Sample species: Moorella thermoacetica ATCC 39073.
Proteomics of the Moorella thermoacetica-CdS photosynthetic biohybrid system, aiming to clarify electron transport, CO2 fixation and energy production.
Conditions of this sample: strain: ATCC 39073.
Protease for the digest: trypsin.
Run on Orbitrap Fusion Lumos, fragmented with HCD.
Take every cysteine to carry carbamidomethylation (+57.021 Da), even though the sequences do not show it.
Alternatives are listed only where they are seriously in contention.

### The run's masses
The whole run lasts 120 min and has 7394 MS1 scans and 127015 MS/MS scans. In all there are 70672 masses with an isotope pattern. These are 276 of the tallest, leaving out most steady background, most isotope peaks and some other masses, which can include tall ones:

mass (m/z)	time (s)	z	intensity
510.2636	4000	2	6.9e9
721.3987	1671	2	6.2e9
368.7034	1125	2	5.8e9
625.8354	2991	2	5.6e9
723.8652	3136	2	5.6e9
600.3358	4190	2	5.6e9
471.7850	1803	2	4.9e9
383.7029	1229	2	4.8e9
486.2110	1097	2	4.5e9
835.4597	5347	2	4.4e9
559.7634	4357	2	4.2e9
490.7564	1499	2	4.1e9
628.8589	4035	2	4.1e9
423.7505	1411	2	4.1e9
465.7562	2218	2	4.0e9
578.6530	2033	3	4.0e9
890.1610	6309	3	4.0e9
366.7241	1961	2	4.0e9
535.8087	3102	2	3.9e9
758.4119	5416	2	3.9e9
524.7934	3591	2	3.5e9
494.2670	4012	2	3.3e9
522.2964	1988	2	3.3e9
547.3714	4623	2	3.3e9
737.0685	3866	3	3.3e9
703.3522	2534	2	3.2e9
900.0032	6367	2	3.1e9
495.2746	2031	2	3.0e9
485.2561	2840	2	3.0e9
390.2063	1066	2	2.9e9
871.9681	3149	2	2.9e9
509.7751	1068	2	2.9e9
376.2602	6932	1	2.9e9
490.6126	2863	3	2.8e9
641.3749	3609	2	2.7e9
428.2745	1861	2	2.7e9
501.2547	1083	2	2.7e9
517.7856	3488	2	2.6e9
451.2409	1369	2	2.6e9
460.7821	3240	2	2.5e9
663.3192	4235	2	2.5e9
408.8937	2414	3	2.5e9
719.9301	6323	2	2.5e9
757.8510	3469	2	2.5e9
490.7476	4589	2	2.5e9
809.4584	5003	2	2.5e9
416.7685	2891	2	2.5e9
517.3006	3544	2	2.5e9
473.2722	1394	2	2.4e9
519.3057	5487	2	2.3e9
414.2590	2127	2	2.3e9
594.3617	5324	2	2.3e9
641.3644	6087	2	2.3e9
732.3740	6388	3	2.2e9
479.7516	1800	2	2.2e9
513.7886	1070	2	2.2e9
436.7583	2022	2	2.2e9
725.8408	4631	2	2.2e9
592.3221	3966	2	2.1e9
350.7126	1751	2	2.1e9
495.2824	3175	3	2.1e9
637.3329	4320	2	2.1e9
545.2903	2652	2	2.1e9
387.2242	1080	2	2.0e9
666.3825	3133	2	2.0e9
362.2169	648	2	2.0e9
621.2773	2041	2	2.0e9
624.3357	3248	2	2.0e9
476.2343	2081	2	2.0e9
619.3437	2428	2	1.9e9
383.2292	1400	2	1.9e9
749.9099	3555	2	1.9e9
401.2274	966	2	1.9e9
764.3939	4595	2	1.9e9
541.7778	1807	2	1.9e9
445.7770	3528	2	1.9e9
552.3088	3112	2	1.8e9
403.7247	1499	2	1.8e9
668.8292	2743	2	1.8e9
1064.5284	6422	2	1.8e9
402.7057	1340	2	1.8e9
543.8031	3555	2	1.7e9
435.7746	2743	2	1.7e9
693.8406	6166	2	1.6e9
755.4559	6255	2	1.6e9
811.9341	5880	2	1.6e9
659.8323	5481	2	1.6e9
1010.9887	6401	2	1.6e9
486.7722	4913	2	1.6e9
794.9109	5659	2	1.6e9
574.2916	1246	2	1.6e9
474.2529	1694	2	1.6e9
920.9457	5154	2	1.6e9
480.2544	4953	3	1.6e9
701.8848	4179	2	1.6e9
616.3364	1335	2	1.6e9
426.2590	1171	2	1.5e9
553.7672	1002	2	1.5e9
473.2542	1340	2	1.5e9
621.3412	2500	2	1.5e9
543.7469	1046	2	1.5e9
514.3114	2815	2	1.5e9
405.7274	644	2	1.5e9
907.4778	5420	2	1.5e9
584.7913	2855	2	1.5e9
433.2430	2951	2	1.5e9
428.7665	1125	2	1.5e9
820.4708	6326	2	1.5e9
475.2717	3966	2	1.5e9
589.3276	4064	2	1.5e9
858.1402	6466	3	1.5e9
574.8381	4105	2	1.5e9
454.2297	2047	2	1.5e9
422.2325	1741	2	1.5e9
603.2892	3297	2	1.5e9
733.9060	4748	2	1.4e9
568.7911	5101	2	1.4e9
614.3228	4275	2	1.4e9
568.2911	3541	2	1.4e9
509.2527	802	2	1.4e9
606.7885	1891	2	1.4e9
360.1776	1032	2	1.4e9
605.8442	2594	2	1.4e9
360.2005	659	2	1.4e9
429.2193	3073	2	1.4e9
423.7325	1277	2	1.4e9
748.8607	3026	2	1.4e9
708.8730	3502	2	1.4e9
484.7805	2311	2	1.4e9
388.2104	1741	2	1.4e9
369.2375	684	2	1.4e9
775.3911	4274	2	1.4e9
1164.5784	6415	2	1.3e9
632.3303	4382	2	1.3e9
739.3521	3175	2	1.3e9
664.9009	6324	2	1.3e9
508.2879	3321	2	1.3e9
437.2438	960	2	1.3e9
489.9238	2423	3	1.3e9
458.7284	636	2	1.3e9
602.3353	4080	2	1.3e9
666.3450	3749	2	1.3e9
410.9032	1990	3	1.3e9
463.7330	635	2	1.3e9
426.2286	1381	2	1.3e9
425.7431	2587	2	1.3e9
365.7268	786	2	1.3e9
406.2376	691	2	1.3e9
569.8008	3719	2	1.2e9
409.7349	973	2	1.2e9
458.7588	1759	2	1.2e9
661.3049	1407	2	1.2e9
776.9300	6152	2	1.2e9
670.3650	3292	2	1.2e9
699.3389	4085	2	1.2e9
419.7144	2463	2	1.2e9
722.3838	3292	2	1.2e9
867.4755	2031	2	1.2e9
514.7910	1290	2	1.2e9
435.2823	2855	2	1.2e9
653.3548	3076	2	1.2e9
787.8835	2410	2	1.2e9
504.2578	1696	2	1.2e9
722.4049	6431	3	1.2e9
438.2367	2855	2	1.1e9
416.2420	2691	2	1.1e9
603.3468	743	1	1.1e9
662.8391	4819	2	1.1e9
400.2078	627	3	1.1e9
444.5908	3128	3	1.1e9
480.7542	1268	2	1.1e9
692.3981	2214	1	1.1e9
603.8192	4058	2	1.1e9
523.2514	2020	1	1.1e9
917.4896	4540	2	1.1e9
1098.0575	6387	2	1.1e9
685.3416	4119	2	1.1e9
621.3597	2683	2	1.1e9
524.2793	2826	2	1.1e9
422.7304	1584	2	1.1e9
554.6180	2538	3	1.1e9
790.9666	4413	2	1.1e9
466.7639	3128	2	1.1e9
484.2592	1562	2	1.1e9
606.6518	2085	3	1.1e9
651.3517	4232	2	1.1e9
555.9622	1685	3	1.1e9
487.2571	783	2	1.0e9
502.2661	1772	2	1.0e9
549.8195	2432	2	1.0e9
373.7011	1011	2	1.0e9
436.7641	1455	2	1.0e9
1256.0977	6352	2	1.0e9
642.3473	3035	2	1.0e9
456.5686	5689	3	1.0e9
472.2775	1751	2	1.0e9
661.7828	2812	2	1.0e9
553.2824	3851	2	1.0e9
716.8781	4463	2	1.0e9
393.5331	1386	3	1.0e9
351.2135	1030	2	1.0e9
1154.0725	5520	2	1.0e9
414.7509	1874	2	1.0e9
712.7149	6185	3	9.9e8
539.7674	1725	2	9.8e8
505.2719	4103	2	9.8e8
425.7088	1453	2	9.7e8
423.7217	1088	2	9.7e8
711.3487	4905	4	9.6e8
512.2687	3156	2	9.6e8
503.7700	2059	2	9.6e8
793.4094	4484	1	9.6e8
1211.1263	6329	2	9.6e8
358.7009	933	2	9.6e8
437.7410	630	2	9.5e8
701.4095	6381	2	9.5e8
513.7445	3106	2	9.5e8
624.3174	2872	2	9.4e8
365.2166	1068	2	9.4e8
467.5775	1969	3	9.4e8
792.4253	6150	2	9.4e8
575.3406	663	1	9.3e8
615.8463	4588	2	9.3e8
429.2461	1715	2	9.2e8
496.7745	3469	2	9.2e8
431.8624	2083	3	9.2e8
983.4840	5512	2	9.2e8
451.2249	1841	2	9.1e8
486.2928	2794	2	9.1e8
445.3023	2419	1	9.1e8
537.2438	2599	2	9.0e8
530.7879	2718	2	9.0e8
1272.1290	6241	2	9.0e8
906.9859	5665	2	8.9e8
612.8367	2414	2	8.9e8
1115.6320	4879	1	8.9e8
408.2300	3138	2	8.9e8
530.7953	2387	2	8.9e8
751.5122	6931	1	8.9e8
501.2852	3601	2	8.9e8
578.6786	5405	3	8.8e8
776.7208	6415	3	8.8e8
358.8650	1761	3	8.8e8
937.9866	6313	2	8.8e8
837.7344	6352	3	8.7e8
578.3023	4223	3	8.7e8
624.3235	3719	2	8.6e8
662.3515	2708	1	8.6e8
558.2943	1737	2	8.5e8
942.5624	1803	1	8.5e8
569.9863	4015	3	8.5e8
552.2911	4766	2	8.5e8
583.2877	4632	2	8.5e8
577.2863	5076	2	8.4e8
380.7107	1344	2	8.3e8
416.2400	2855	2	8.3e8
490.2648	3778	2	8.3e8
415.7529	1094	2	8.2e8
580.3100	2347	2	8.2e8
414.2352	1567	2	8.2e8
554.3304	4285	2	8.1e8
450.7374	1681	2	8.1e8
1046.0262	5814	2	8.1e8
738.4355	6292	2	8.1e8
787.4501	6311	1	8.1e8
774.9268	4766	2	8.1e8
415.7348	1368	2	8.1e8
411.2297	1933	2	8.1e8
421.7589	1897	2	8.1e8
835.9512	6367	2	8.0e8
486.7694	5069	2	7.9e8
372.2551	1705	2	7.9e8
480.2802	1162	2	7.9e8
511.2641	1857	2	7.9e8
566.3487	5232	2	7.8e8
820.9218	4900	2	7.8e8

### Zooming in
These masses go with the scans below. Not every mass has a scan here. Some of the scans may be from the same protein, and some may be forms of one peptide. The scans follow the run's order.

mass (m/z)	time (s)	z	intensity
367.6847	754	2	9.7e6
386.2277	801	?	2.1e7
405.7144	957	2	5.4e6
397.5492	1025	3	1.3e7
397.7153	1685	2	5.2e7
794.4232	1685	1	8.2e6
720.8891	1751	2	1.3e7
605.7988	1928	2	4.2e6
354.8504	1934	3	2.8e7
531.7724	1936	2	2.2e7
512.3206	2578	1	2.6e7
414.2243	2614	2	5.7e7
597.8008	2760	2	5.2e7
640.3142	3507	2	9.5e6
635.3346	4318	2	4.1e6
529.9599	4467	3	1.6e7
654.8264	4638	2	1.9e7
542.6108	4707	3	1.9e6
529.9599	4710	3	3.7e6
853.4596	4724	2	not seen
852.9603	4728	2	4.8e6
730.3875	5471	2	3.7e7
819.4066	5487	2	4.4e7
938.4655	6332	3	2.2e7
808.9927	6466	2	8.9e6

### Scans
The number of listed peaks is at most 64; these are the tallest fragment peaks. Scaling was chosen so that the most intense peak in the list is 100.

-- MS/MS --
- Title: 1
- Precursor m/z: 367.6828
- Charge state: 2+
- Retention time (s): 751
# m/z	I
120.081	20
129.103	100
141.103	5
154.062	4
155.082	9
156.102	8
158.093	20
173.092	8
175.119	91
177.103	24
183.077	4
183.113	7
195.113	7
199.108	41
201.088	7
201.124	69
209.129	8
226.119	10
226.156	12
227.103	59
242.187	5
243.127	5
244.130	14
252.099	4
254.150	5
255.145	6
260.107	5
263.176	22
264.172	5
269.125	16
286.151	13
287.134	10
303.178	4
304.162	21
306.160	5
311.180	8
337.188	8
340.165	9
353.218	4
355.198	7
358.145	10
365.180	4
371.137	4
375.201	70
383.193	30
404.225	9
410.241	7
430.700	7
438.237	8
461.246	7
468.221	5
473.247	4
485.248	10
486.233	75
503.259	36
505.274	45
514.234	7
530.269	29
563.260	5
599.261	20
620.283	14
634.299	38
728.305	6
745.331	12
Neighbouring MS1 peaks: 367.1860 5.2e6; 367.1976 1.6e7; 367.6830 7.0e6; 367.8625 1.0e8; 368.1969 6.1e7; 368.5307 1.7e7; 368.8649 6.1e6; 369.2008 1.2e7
Peptide matches:
  GFGNSPR | 50%
  something unlisted | 50%
From: Cobalt transport protein (Moth_0708, Q2RKL3), if the peptide is right
Peak identities: 175.12: y1 | 473.25: y4 | 530.27: y5 | 158.09: y1-17 | 255.15: y2-17 | 358.15: b4-18 | 177.10: a2 | 120.08: F immonium

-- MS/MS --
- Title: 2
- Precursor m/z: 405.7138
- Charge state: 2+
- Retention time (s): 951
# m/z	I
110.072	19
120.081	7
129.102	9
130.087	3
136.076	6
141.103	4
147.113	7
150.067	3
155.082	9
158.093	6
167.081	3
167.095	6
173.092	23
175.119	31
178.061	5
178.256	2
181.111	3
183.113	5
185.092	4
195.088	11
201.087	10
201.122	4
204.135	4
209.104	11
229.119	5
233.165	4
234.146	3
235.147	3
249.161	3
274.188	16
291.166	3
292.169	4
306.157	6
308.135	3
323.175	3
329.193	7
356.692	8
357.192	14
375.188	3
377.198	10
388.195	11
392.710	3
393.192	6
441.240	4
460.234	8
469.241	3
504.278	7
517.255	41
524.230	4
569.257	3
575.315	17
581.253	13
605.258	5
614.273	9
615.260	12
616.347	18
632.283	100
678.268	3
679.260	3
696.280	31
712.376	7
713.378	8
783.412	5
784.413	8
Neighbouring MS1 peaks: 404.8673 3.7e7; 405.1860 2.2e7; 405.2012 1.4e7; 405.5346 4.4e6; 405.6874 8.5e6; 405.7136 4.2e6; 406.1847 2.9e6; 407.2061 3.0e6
Peptide matches:
  FLQAM[Oxidation]GK | 85%
  something unlisted | 15%
From: 4Fe-4S ferredoxin-type domain-containing protein (Moth_1633, Q2RI04)
Peak identities: 147.11: y1 | 204.14: y2 | 129.10: y1-18 | 130.09: y1-17 | 233.17: a2 | 120.08: F immonium
Probable co-eluting peptide: AEMPAHATEVR, charge 3, m/z 404.53; its peaks: 175.12: y1 | 201.09: b2 | 274.19: y2 | 504.28: y4 | 575.32: y5 | 712.38: y6 | 783.41: y7

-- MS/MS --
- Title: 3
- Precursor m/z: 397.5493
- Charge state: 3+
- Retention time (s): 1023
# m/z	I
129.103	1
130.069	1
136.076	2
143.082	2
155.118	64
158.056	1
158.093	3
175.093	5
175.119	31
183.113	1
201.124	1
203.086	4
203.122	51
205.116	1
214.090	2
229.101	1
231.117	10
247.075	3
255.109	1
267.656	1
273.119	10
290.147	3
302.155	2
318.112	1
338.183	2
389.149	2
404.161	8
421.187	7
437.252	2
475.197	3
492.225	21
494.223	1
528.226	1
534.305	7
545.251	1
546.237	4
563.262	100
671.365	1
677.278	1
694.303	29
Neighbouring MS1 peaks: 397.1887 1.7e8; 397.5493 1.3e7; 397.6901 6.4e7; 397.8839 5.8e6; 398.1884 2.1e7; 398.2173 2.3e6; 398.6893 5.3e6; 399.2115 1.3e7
Peptide matches:
  KDIYHPVYR | 90%
From: 4Fe-4S ferredoxin-type domain-containing protein (Moth_1633, Q2RI04)
Peak identities: 175.12: y1 | 338.18: y2 | 437.25: y3 | 534.31: y4 | 267.66: y4^2 | 671.37: y5 | 158.09: y1-17 | 136.08: Y immonium
Probable co-eluting peptide: VMAAMDR, charge 2, m/z 397.19; its peaks: 231.12: b2 | 290.15: y2 | 302.16: b3 | 421.19: y3 | 492.23: y4 | 563.26: y5 | 694.30: y6

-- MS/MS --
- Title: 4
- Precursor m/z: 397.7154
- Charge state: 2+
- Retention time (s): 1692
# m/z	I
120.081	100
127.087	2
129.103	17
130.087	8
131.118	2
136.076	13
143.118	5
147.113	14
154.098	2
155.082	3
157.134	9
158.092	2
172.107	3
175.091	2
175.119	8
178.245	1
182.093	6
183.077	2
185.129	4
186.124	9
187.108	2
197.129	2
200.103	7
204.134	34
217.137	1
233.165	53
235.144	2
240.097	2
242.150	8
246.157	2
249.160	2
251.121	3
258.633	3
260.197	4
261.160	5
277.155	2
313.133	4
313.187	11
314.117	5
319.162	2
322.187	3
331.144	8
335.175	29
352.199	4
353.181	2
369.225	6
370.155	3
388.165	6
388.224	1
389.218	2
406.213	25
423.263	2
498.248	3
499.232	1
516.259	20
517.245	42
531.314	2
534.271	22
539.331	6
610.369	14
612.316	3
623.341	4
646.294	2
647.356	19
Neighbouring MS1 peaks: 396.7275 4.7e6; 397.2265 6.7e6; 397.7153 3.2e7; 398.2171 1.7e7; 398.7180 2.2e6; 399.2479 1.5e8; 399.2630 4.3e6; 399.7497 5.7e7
Peptide matches:
  FLQAMGK | 99%
From: 4Fe-4S ferredoxin-type domain-containing protein (Moth_1633, Q2RI04)
Peak identities: 147.11: y1 | 204.13: y2 | 335.18: y3 | 406.21: y4 | 534.27: y5 | 647.36: y6 | 261.16: b2 | 389.22: b3 | 129.10: y1-18 | 130.09: y1-17 | 186.12: y2-18 | 187.11: y2-17 | 517.25: y5-17 | 233.17: a2 | 172.11: internal-QA-28 | 200.10: internal-QA | 242.15: internal-LQ | 331.14: internal-QAM | 388.17: internal-QAMG | 120.08: F immonium
Probable co-eluting peptide: ALAGLPPR, charge 2, m/z 397.75; its peaks: 175.12: y1 | 185.13: b2 | 313.19: b4 | 369.23: y3 | 539.33: y5 | 610.37: y6

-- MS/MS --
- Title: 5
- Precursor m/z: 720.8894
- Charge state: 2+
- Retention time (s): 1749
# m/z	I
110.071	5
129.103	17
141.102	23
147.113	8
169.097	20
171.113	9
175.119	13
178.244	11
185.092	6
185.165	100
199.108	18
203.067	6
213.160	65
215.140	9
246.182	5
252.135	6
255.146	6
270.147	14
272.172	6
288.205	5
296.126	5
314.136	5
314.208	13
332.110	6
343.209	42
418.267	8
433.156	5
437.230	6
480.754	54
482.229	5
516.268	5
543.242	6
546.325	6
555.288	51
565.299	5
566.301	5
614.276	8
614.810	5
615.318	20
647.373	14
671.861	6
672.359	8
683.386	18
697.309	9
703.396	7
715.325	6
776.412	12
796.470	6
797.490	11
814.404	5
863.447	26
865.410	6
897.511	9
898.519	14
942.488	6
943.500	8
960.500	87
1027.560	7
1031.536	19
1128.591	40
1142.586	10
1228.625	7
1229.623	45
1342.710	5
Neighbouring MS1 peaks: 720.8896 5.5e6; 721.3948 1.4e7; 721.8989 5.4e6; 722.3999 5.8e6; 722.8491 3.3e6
Peptide matches:
  VLSDETLKPDAPR | 99%
From: 4Fe-4S ferredoxin-type domain-containing protein (Moth_1633, Q2RI04)
Peak identities: 175.12: y1 | 272.17: y2 | 343.21: y3 | 555.29: y5 | 683.39: y6 | 796.47: y7 | 897.51: y8 | 1228.63: y11 | 614.81: y11^2 | 213.16: b2 | 255.15: y2-17 | 185.17: a2 | 332.11: internal-SDE | 433.16: internal-SDET
Probable co-eluting peptide: VITPAPSETQATVK, charge 2, m/z 721.40; its peaks: 147.11: y1 | 246.18: y2 | 314.21: b3 | 418.27: y4 | 546.33: y5 | 647.37: y6 | 776.41: y7 | 863.45: y8 | 960.50: y9 | 1031.54: y10 | 1128.59: y11

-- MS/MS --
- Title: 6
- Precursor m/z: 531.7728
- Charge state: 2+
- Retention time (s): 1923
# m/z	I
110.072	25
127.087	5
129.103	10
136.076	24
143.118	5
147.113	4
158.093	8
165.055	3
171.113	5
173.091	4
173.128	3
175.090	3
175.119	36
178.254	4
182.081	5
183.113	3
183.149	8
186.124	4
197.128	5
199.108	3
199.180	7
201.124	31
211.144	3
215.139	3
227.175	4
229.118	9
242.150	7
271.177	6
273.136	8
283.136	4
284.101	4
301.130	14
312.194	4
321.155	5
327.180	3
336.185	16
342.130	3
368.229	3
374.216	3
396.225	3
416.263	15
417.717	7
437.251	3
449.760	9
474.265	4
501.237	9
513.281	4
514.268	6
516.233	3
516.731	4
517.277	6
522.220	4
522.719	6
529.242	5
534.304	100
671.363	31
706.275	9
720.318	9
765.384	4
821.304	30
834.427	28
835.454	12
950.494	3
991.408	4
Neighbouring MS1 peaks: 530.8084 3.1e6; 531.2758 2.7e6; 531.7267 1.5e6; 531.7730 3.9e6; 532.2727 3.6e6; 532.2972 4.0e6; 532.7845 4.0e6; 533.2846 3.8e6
Compared with scan 3, the neutral mass is about 128.10 Da lighter. Recurring here: that scan's y1, y3, y4 and y5.
Peptide matches:
  DIYHPVYR | 99%
From: 4Fe-4S ferredoxin-type domain-containing protein (Moth_1633, Q2RI04)
Peak identities: 175.12: y1 | 437.25: y3 | 534.30: y4 | 671.36: y5 | 336.19: y5^2 | 834.43: y6 | 417.72: y6^2 | 229.12: b2 | 529.24: b4 | 158.09: y1-17 | 321.16: y2-17 | 517.28: y4-17 | 201.12: a2 | 197.13: internal-PV | 273.14: internal-YH-28 | 301.13: internal-YH | 110.07: H immonium | 136.08: Y immonium

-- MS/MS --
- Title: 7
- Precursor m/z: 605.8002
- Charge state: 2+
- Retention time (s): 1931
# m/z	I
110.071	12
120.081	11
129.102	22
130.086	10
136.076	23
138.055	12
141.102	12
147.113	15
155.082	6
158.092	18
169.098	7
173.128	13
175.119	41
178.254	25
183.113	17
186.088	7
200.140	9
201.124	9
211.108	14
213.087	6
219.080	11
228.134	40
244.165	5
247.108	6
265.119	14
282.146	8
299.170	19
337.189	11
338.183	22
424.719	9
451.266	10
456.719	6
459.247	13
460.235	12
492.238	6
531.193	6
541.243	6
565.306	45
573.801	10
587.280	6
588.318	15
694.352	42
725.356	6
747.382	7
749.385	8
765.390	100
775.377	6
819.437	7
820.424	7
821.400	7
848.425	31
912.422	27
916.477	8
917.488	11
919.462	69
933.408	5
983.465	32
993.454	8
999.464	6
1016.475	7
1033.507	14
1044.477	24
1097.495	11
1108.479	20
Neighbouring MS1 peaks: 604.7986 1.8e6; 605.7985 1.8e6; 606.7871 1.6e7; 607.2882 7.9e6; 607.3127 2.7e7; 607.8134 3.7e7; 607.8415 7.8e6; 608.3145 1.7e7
Peptide matches:
  LNAM[Oxidation]AENIYR | 99%
From: 4Fe-4S ferredoxin-type domain-containing protein (Moth_1633, Q2RI04)
Peak identities: 175.12: y1 | 338.18: y2 | 451.27: y3 | 565.31: y4 | 694.35: y5 | 765.39: y6 | 912.42: y7 | 456.72: y7^2 | 983.47: y8 | 492.24: y8^2 | 1097.50: y9 | 228.13: b2 | 299.17: b3 | 158.09: y1-17 | 747.38: y6-18 | 848.43: y7-64 | 424.72: y7-64^2 | 919.46: y8-64 | 460.24: y8-64^2 | 1033.51: y9-64 | 211.11: b2-17 | 282.15: b3-17 | 200.14: a2 | 573.80: precursor-64^2 | 186.09: internal-NA | 219.08: internal-AM[Oxidation] | 136.08: Y immonium

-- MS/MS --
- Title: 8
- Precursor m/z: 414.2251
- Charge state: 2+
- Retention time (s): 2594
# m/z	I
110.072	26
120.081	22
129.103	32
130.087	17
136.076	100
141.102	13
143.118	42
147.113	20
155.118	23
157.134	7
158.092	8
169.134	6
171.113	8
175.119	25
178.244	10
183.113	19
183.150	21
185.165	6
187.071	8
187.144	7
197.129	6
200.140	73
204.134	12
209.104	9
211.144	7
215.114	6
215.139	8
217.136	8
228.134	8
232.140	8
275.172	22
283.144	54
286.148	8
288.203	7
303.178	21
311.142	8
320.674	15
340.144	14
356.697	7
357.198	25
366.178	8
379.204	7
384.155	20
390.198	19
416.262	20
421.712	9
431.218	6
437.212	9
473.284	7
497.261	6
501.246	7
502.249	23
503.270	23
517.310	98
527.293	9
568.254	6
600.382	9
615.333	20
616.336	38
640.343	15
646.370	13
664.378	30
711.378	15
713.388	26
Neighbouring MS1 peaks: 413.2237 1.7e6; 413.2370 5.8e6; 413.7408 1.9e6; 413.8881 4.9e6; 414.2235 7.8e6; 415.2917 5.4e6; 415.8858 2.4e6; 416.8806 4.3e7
Peptide matches:
  YFTLAGR | 99%
From: 4Fe-4S ferredoxin-type domain-containing protein (Moth_1633, Q2RI04)
Peak identities: 175.12: y1 | 232.14: y2 | 303.18: y3 | 416.26: y4 | 517.31: y5 | 664.38: y6 | 311.14: b2 | 158.09: y1-17 | 215.11: y2-17 | 286.15: y3-17 | 646.37: y6-18 | 283.14: a2 | 120.08: F immonium | 136.08: Y immonium

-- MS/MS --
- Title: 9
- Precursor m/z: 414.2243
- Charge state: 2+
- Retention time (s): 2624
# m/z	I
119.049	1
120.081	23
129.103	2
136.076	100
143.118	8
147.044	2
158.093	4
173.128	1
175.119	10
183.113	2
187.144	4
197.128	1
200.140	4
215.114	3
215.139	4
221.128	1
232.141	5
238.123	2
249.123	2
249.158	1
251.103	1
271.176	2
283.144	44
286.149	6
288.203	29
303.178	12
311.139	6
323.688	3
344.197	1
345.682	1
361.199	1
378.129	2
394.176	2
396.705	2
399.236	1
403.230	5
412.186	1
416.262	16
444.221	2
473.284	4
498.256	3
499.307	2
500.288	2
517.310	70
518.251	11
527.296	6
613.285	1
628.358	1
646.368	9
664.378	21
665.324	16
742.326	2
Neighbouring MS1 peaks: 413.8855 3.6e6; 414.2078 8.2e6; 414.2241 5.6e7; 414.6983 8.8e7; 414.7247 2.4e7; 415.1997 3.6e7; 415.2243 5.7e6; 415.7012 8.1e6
The same precursor as scan 8. The peaks in common include that scan's b2, y1, y2, y3, y4, y5 and y6.
Peptide matches:
  YFTLAGR | 99%
From: 4Fe-4S ferredoxin-type domain-containing protein (Moth_1633, Q2RI04)
Peak identities: 175.12: y1 | 232.14: y2 | 303.18: y3 | 416.26: y4 | 517.31: y5 | 664.38: y6 | 311.14: b2 | 412.19: b3 | 158.09: y1-17 | 215.11: y2-17 | 286.15: y3-17 | 399.24: y4-17 | 500.29: y5-17 | 646.37: y6-18 | 323.69: y6-18^2 | 394.18: b3-18 | 283.14: a2 | 187.14: internal-TL-28 | 197.13: internal-TL-18 | 215.14: internal-TL | 221.13: internal-FT-28 | 249.12: internal-FT | 120.08: F immonium | 136.08: Y immonium

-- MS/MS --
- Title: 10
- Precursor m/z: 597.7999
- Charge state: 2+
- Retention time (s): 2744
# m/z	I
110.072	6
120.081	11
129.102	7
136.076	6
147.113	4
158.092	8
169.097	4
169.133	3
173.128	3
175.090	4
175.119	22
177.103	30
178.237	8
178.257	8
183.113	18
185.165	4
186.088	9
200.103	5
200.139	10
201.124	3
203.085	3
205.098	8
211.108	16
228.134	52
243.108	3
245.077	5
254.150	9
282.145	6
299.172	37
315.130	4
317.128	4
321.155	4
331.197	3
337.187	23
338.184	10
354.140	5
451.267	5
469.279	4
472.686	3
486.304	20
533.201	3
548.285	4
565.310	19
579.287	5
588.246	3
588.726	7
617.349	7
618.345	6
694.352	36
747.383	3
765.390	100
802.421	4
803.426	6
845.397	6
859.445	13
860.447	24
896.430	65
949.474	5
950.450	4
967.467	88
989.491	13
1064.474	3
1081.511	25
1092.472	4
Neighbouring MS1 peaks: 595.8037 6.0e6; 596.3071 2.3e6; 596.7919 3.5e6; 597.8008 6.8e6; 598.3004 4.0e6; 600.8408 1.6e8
Relative to scan 7, the neutral mass is about 16.00 Da lighter. The peaks in common include scan 7's b2, b3, y1, y2, y3, y4, y5 and y6. Shifted by that mass: that scan's y7 to 896.43, y8 to 967.47, y9 to 1081.51.
Peptide matches:
  LNAMAENIYR | 99%
From: 4Fe-4S ferredoxin-type domain-containing protein (Moth_1633, Q2RI04)
Peak identities: 175.12: y1 | 338.18: y2 | 451.27: y3 | 565.31: y4 | 694.35: y5 | 765.39: y6 | 896.43: y7 | 967.47: y8 | 1081.51: y9 | 228.13: b2 | 299.17: b3 | 158.09: y1-17 | 321.16: y2-17 | 548.29: y4-17 | 747.38: y6-18 | 950.45: y8-17 | 211.11: b2-17 | 282.15: b3-17 | 200.14: a2 | 175.09: internal-AM-28 | 186.09: internal-NA | 203.09: internal-AM | 315.13: internal-AEN | 317.13: internal-NAM | 136.08: Y immonium
Probable co-eluting peptide: GFEGGQMPLTR, charge 2, m/z 596.79; its peaks: 205.10: b2 | 486.30: y4 | 617.35: y5 | 802.42: y7 | 859.45: y8

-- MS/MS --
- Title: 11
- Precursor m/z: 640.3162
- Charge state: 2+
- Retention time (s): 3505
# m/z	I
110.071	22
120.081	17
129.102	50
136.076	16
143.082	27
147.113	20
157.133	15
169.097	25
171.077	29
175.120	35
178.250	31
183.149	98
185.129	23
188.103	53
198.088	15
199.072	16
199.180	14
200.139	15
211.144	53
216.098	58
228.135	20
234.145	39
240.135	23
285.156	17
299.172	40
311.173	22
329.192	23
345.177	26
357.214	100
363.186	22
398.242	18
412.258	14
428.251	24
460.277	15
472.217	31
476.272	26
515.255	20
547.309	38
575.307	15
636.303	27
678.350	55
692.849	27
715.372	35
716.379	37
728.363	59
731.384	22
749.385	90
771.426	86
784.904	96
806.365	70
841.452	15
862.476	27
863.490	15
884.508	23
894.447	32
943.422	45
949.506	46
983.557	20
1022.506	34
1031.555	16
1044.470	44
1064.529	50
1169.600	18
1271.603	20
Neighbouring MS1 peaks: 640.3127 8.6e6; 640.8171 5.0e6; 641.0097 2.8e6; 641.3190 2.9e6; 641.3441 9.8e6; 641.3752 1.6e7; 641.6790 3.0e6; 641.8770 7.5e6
Peptide matches:
  NTDSLAMALESK | 99%
From: Cobalt transport protein (Moth_0708, Q2RKL3)
Peak identities: 147.11: y1 | 234.15: y2 | 363.19: y3 | 476.27: y4 | 547.31: y5 | 678.35: y6 | 749.39: y7 | 862.48: y8 | 949.51: y9 | 1064.53: y10 | 216.10: b2 | 129.10: y1-18 | 345.18: y3-18 | 198.09: b2-18 | 199.07: b2-17 | 188.10: a2
Probable co-eluting peptide: AAPIIAINLTHGTGTEADR, charge 3, m/z 641.01; its peaks: 143.08: b2 | 175.12: y1 | 240.14: b3 | 806.37: y8 | 943.42: y9 | 1044.47: y10 | 1271.60: y12

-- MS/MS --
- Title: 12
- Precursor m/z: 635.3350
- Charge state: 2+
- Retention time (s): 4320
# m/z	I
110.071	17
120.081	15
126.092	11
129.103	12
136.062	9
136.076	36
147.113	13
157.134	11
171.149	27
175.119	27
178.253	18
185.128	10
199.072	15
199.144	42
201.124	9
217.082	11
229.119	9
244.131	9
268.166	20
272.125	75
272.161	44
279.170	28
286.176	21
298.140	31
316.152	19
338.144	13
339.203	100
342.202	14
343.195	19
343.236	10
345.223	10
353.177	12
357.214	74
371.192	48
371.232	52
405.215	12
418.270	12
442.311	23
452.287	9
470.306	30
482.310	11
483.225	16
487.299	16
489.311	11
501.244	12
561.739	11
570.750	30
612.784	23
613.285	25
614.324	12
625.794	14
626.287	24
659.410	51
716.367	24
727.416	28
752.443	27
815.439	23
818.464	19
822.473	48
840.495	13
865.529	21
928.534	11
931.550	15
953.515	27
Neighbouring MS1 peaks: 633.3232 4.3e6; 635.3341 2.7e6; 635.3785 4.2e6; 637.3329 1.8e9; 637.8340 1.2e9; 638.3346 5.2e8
Peptide matches:
  ESVMYGLATGLK picked at isotope +1 | 99%
From: Cobalt transport protein (Moth_0708, Q2RKL3)
Peak identities: 147.11: y1 | 418.27: y4 | 659.41: y7 | 822.47: y8 | 953.52: y9 | 217.08: b2 | 316.15: b3 | 129.10: y1-18 | 199.07: b2-18 | 298.14: b3-18 | 136.08: Y immonium

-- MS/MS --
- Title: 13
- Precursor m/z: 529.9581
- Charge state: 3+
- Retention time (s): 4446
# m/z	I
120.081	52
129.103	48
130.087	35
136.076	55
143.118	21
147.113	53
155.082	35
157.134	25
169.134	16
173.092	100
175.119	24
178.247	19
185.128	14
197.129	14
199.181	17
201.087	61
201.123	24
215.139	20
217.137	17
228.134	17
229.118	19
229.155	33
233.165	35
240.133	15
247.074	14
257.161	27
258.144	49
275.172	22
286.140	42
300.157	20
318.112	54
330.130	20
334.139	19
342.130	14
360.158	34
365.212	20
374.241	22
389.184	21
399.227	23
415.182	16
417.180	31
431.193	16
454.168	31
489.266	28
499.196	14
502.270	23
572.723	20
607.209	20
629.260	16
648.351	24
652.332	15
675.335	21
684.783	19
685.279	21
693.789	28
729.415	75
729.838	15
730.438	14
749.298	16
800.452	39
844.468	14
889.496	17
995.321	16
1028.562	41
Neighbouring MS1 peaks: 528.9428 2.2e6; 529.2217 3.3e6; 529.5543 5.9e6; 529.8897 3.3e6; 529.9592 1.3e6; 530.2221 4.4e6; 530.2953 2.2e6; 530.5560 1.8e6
Peptide matches:
  IFDAIDIAPDELKK | 90%
From: 4Fe-4S ferredoxin-type domain-containing protein (Moth_1633, Q2RI04)
Peak identities: 147.11: y1 | 729.42: y6 | 365.21: y6^2 | 800.45: y7 | 1028.56: y9 | 675.34: b6 | 129.10: y1-18 | 130.09: y1-17 | 233.17: a2 | 300.16: internal-DAI | 334.14: internal-FDA | 342.13: internal-PDE | 415.18: internal-DAID | 120.08: F immonium

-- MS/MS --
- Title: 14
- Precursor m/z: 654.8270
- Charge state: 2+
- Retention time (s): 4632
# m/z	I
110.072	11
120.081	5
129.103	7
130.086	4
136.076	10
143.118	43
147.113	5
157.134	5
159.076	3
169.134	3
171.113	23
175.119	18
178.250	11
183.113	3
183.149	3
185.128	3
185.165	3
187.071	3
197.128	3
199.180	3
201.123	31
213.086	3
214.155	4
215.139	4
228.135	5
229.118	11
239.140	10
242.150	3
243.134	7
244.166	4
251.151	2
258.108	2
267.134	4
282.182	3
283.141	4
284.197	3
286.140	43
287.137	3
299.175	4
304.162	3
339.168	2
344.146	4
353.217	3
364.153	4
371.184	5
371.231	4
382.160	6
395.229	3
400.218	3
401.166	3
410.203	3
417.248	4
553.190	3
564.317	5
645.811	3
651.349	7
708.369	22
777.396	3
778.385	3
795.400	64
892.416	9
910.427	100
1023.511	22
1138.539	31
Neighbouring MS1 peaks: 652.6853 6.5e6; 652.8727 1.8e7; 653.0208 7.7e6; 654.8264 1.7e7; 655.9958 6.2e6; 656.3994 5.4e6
Peptide matches:
  GLDIDSGSFLER | 99%
From: Cobalt transport protein (Moth_0708, Q2RKL3)
Peak identities: 175.12: y1 | 304.16: y2 | 417.25: y3 | 564.32: y4 | 651.35: y5 | 708.37: y6 | 795.40: y7 | 910.43: y8 | 1023.51: y9 | 1138.54: y10 | 171.11: b2 | 286.14: b3 | 287.14: y2-17 | 400.22: y3-17 | 777.40: y7-18 | 143.12: a2 | 201.12: internal-LD-28 | 215.14: internal-LE-28 | 229.12: internal-LD | 243.13: internal-LE | 344.15: internal-DID | 120.08: F immonium

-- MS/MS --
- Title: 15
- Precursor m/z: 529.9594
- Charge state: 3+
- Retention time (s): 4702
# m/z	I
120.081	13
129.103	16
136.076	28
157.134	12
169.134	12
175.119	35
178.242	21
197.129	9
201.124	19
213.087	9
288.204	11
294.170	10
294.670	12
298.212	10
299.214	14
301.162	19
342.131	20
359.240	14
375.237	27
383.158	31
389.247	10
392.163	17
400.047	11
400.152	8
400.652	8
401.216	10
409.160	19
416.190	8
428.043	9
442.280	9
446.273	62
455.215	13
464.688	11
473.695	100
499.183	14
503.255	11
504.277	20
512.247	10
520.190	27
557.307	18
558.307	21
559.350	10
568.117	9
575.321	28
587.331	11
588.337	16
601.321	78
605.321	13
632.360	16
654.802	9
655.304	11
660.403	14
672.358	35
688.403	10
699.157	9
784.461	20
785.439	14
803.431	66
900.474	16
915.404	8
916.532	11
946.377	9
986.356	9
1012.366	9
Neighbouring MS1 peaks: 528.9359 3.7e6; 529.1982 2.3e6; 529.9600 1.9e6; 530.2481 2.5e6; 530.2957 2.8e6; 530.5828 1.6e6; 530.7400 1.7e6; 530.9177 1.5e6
Peptide matches:
  KIFDAIDIAPDELK | 99%
From: 4Fe-4S ferredoxin-type domain-containing protein (Moth_1633, Q2RI04)
Peak identities: 389.25: y3 | 601.32: y5 | 301.16: y5^2 | 672.36: y6 | 785.44: y7 | 900.47: y8 | 504.28: b4 | 575.32: b5 | 688.40: b6 | 803.43: b7 | 916.53: b8 | 129.10: y1-18 | 557.31: b5-18 | 342.13: internal-PDE | 455.22: internal-PDEL | 120.08: F immonium

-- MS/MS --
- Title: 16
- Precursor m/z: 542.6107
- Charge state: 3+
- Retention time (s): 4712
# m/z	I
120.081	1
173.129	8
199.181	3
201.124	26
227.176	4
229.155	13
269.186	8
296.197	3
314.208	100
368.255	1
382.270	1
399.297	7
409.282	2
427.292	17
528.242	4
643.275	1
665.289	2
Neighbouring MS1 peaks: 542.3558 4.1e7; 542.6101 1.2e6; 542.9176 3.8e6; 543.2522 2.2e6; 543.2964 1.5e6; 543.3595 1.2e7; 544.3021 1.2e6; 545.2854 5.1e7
Peptide matches: no peptide assigned

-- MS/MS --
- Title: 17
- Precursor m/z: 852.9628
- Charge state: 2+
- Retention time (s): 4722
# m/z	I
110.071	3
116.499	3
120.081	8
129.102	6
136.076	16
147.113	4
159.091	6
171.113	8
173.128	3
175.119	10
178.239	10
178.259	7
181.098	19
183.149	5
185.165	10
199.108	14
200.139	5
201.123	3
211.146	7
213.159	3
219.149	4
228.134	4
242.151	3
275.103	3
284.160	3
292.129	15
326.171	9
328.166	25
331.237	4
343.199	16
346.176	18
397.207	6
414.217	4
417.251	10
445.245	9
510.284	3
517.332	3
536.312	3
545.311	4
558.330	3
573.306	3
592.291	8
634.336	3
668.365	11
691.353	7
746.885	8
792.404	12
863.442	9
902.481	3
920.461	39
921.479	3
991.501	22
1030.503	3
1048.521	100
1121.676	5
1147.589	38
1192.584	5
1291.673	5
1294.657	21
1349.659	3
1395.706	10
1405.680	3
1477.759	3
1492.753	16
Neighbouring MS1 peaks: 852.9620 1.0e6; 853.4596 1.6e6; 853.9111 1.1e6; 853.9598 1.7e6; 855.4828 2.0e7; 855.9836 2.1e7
Peptide matches:
  LVPTFVGAGATVSQAMR | 99%
From: Cobalt transport protein (Moth_0708, Q2RKL3)
Peak identities: 175.12: y1 | 592.29: y5 | 691.35: y6 | 792.40: y7 | 863.44: y8 | 920.46: y9 | 991.50: y10 | 1048.52: y11 | 1147.59: y12 | 1294.66: y13 | 1395.71: y14 | 1492.75: y15 | 746.89: y15^2 | 213.16: b2 | 558.33: b5 | 1030.50: y11-18 | 185.17: a2 | 171.11: internal-PT-28 | 173.13: internal-TV-28 | 181.10: internal-PT-18 | 199.11: internal-PT | 201.12: internal-TV | 228.13: internal-VGA | 328.17: internal-PTF-18 | 346.18: internal-PTF | 445.25: internal-VPTF | 573.31: internal-PTFVGA | 120.08: F immonium

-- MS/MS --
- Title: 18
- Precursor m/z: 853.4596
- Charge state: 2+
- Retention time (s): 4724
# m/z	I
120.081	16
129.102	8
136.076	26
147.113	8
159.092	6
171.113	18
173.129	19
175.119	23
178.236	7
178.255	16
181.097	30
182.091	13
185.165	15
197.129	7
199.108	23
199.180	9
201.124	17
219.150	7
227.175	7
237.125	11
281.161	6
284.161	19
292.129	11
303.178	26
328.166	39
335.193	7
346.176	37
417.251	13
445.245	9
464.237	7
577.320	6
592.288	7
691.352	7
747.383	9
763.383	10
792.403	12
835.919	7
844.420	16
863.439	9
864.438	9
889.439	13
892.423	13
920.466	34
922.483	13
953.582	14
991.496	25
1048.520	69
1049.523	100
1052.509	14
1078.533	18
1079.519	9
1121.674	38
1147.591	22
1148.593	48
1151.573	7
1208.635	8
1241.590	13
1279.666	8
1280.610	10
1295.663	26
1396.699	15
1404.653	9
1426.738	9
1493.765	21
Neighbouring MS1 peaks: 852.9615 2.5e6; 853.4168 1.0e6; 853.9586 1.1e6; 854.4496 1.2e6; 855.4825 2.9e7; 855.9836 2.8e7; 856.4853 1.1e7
Peptide matches:
  LVPTFVGAGATVSQAMR picked at isotope +1 | 99%
From: Cobalt transport protein (Moth_0708, Q2RKL3)
Peak identities: 175.12: y1 | 592.29: y5 | 691.35: y6 | 792.40: y7 | 863.44: y8 | 920.47: y9 | 991.50: y10 | 1048.52: y11 | 1147.59: y12 | 185.17: a2 | 328.17: internal-PTF-18 | 346.18: internal-PTF | 445.25: internal-VPTF | 120.08: F immonium | 864.44: y8 isotope | 1049.52: y11 isotope | 1148.59: y12 isotope

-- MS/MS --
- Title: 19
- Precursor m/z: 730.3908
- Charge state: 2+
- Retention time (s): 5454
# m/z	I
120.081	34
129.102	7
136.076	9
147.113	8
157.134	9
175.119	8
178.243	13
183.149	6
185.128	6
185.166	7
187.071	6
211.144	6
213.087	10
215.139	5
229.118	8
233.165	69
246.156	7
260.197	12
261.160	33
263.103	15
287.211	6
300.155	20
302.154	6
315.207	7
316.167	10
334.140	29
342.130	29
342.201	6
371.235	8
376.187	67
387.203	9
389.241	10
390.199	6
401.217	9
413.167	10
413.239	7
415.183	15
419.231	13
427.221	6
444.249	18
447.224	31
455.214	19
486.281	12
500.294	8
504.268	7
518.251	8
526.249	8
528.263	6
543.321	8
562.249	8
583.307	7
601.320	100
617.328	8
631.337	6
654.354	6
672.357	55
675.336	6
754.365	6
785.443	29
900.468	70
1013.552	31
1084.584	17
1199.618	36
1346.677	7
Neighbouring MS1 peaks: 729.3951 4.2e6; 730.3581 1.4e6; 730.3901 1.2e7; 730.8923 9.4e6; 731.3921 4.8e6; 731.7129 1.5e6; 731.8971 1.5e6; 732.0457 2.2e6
Compared with scan 13, the neutral mass is about 128.09 Da lighter. The peaks in common include that scan's b6 and y1. Moved by the same mass: that scan's y6 to 601.32 (y5 here), y7 to 672.36 (y6 here), y9 to 900.47 (y8 here).
Peptide matches:
  IFDAIDIAPDELK | 99%
From: 4Fe-4S ferredoxin-type domain-containing protein (Moth_1633, Q2RI04)
Peak identities: 147.11: y1 | 260.20: y2 | 389.24: y3 | 504.27: y4 | 601.32: y5 | 672.36: y6 | 785.44: y7 | 900.47: y8 | 1013.55: y9 | 1084.58: y10 | 1199.62: y11 | 1346.68: y12 | 261.16: b2 | 376.19: b3 | 447.22: b4 | 675.34: b6 | 129.10: y1-18 | 583.31: y5-18 | 233.17: a2 | 419.23: a4 | 157.13: internal-AI-28 | 185.13: internal-AI | 187.07: internal-DA | 213.09: internal-PD | 229.12: internal-ID | 263.10: internal-FD | 300.16: internal-DAI | 334.14: internal-FDA | 342.13: internal-PDE | 342.20: internal-IDI | 413.17: internal-APDE | 413.24: internal-AIDI | 415.18: internal-DAID | 455.21: internal-PDEL | 120.08: F immonium

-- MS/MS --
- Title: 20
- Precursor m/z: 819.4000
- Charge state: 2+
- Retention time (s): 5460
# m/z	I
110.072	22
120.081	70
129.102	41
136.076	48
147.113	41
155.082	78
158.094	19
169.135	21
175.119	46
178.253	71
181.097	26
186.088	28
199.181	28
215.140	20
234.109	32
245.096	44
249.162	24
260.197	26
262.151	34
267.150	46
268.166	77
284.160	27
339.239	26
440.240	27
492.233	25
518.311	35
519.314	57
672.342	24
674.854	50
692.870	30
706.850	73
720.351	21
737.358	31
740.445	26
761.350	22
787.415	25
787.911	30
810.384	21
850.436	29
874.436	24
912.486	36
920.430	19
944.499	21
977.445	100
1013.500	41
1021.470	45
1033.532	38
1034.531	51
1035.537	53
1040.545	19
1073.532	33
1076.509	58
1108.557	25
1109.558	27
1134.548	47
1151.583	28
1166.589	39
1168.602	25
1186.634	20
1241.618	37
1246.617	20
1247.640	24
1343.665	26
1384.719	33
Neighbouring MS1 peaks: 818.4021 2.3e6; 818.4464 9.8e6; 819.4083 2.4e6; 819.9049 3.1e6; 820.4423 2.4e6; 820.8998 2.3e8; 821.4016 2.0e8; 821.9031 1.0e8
Peptide matches:
  FFPGLVGAEDLTEDK | 90%
From: 4Fe-4S ferredoxin-type domain-containing protein (Moth_1633, Q2RI04)
Peak identities: 147.11: y1 | 492.23: y4 | 720.35: y6 | 920.43: y8 | 977.45: y9 | 1076.51: y10 | 1246.62: y12 | 1343.67: y13 | 672.34: y13^2 | 1247.64: b12 | 129.10: y1-18 | 737.36: y14-17^2 | 267.15: a2 | 268.17: internal-PGL | 120.08: F immonium

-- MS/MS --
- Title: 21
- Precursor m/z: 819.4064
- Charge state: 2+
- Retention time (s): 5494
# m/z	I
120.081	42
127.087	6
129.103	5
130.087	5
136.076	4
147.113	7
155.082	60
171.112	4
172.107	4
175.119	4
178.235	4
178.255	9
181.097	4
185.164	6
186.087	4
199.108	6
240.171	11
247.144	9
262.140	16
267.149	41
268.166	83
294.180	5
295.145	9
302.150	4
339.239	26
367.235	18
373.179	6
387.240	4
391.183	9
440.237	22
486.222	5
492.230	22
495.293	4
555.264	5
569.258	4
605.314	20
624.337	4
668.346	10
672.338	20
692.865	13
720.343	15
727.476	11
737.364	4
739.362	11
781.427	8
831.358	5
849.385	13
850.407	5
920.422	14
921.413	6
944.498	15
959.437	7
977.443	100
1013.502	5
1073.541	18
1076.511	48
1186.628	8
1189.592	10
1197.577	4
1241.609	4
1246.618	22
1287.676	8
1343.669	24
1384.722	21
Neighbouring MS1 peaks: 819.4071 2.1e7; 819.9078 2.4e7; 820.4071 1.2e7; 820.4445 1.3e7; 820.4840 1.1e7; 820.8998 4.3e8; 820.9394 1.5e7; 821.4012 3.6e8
The same precursor as scan 20. Shared peaks include scan 20's y4, y6, y8, y9, y10, y12, y13 and y13^2.
Peptide matches:
  FFPGLVGAEDLTEDK | 99%
From: 4Fe-4S ferredoxin-type domain-containing protein (Moth_1633, Q2RI04)
Peak identities: 147.11: y1 | 262.14: y2 | 391.18: y3 | 492.23: y4 | 605.31: y5 | 720.34: y6 | 849.39: y7 | 920.42: y8 | 977.44: y9 | 1076.51: y10 | 1189.59: y11 | 1246.62: y12 | 1343.67: y13 | 672.34: y13^2 | 295.15: b2 | 129.10: y1-18 | 130.09: y1-17 | 959.44: y9-18 | 737.36: y14-17^2 | 267.15: a2 | 127.09: internal-PG-28 | 155.08: internal-PG | 171.11: internal-GL | 268.17: internal-PGL | 302.15: internal-FPG | 367.24: internal-PGLV | 495.29: internal-PGLVGA | 120.08: F immonium

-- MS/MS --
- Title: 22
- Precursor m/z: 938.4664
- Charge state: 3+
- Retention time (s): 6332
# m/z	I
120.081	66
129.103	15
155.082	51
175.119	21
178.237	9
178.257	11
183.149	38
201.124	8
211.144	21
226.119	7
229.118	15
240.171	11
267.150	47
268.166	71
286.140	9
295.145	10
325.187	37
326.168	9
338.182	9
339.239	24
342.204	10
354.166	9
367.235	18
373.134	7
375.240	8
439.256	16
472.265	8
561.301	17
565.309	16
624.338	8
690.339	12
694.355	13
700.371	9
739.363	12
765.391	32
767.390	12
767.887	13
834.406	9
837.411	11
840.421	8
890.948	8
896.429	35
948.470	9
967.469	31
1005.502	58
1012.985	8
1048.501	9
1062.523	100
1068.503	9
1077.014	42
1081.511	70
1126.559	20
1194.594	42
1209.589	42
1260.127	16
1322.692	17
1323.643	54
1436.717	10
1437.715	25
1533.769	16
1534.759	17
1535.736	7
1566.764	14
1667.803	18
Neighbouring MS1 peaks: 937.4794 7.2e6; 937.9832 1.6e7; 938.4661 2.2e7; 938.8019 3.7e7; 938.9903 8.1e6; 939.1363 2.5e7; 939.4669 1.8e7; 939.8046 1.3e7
Relative to scan 21, the neutral mass is about 1175.58 Da heavier. The peaks in common include scan 21's b2. Shifted by that mass, divided by the ion's charge: that scan's y1 to 1322.69 (y11 here), y2 to 1437.72 (y12 here), y3 to 1566.76 (y13 here), y4 to 1667.80 (y14 here), y13^2 to 1260.13 (y23^2 here).
Peptide matches:
  FFPGLVGAEDLTEDKLNAMAENIYR | 99%
From: 4Fe-4S ferredoxin-type domain-containing protein (Moth_1633, Q2RI04)
Peak identities: 175.12: y1 | 338.18: y2 | 565.31: y4 | 694.36: y5 | 765.39: y6 | 896.43: y7 | 967.47: y8 | 1081.51: y9 | 1194.59: y10 | 1322.69: y11 | 1437.72: y12 | 1566.76: y13 | 1667.80: y14 | 834.41: y14^2 | 890.95: y15^2 | 948.47: y16^2 | 1012.99: y17^2 | 1048.50: y18^2 | 1077.01: y19^2 | 1126.56: y20^2 | 1260.13: y23^2 | 840.42: y23^3 | 295.15: b2 | 1068.50: y19-17^2 | 267.15: a2 | 155.08: internal-PG | 268.17: internal-PGL | 367.24: internal-PGLV | 373.13: internal-GAED | 120.08: F immonium
Probable co-eluting peptide: LDLPINFGPAFEGESIR, charge 2, m/z 937.99; its peaks: 229.12: b2 | 342.20: b3 | 439.26: b4 | 561.30: y5 | 690.34: y6 | 837.41: y7 | 1005.50: y9 | 1062.52: y10 | 1209.59: y11 | 1323.64: y12 | 1436.72: y13 | 1533.77: y14

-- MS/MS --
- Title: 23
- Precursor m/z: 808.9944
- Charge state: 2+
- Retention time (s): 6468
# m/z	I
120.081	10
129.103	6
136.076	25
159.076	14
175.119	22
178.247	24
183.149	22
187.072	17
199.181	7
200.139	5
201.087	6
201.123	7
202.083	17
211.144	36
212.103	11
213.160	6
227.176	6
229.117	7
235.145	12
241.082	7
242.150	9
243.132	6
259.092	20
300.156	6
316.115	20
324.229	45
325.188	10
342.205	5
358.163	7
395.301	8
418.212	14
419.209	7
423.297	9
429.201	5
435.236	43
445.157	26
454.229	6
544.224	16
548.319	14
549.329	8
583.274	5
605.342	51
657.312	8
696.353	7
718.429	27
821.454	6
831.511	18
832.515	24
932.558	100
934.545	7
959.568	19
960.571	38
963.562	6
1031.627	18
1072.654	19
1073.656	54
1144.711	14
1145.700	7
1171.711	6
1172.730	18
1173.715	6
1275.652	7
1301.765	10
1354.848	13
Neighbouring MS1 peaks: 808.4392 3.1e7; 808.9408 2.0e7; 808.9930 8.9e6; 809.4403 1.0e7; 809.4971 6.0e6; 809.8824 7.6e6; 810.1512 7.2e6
Peptide matches:
  YVPLLVPIFLSSIR | 90%
From: Cobalt transport protein (Moth_0708, Q2RKL3)
Peak identities: 175.12: y1 | 932.56: y8 | 1031.63: y9 | 1144.71: y10 | 1354.85: y12 | 235.15: a2 | 324.23: internal-PLL | 423.30: internal-VPLL | 120.08: F immonium | 136.08: Y immonium

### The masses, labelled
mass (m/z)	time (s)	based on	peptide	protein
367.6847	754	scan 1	GFGNSPR (uncertain)	Cobalt transport protein (Q2RKL3), if the peptide is right
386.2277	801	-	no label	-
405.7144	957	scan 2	FLQAM[Oxidation]GK	4Fe-4S ferredoxin-type domain-containing protein (Q2RI04)
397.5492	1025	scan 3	KDIYHPVYR	4Fe-4S ferredoxin-type domain-containing protein (Q2RI04)
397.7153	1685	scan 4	FLQAMGK	4Fe-4S ferredoxin-type domain-containing protein (Q2RI04)
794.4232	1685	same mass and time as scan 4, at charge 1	FLQAMGK	4Fe-4S ferredoxin-type domain-containing protein (Q2RI04)
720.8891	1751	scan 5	VLSDETLKPDAPR	4Fe-4S ferredoxin-type domain-containing protein (Q2RI04)
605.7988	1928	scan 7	LNAM[Oxidation]AENIYR	4Fe-4S ferredoxin-type domain-containing protein (Q2RI04)
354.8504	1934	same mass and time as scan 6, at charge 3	DIYHPVYR	4Fe-4S ferredoxin-type domain-containing protein (Q2RI04)
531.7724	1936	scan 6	DIYHPVYR	4Fe-4S ferredoxin-type domain-containing protein (Q2RI04)
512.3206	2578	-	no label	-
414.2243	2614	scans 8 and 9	YFTLAGR	4Fe-4S ferredoxin-type domain-containing protein (Q2RI04)
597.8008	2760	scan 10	LNAMAENIYR	4Fe-4S ferredoxin-type domain-containing protein (Q2RI04)
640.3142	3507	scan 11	NTDSLAMALESK	Cobalt transport protein (Q2RKL3)
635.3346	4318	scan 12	ESVMYGLATGLK picked at isotope +1	Cobalt transport protein (Q2RKL3)
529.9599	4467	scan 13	IFDAIDIAPDELKK	4Fe-4S ferredoxin-type domain-containing protein (Q2RI04)
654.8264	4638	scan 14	GLDIDSGSFLER	Cobalt transport protein (Q2RKL3)
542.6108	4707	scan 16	no label	-
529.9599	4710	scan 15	KIFDAIDIAPDELK	4Fe-4S ferredoxin-type domain-containing protein (Q2RI04)
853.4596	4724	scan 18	LVPTFVGAGATVSQAMR picked at isotope +1	Cobalt transport protein (Q2RKL3)
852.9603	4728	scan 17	LVPTFVGAGATVSQAMR	Cobalt transport protein (Q2RKL3)
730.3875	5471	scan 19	IFDAIDIAPDELK	4Fe-4S ferredoxin-type domain-containing protein (Q2RI04)
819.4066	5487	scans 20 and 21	FFPGLVGAEDLTEDK	4Fe-4S ferredoxin-type domain-containing protein (Q2RI04)
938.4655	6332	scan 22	FFPGLVGAEDLTEDKLNAMAENIYR	4Fe-4S ferredoxin-type domain-containing protein (Q2RI04)
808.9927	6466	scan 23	YVPLLVPIFLSSIR	Cobalt transport protein (Q2RKL3)

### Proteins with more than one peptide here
- Scans 2, 3, 4, 5, 6, 7, 8, 9, 10, 13, 15, 19, 20, 21 and 22: 11 peptides of 4Fe-4S ferredoxin-type domain-containing protein (Moth_1633, Q2RI04). These scans cover residues 10-22, 26-32, 72-80, 91-122 and 148-162 of its 459 residues.
- Scans 11, 12, 14, 17, 18 and 23: 5 peptides of Cobalt transport protein (Moth_0708, Q2RKL3). These scans cover residues 96-107, 150-166, 169-180 and 184-209 of its 259 residues. Scan 1 may belong here too.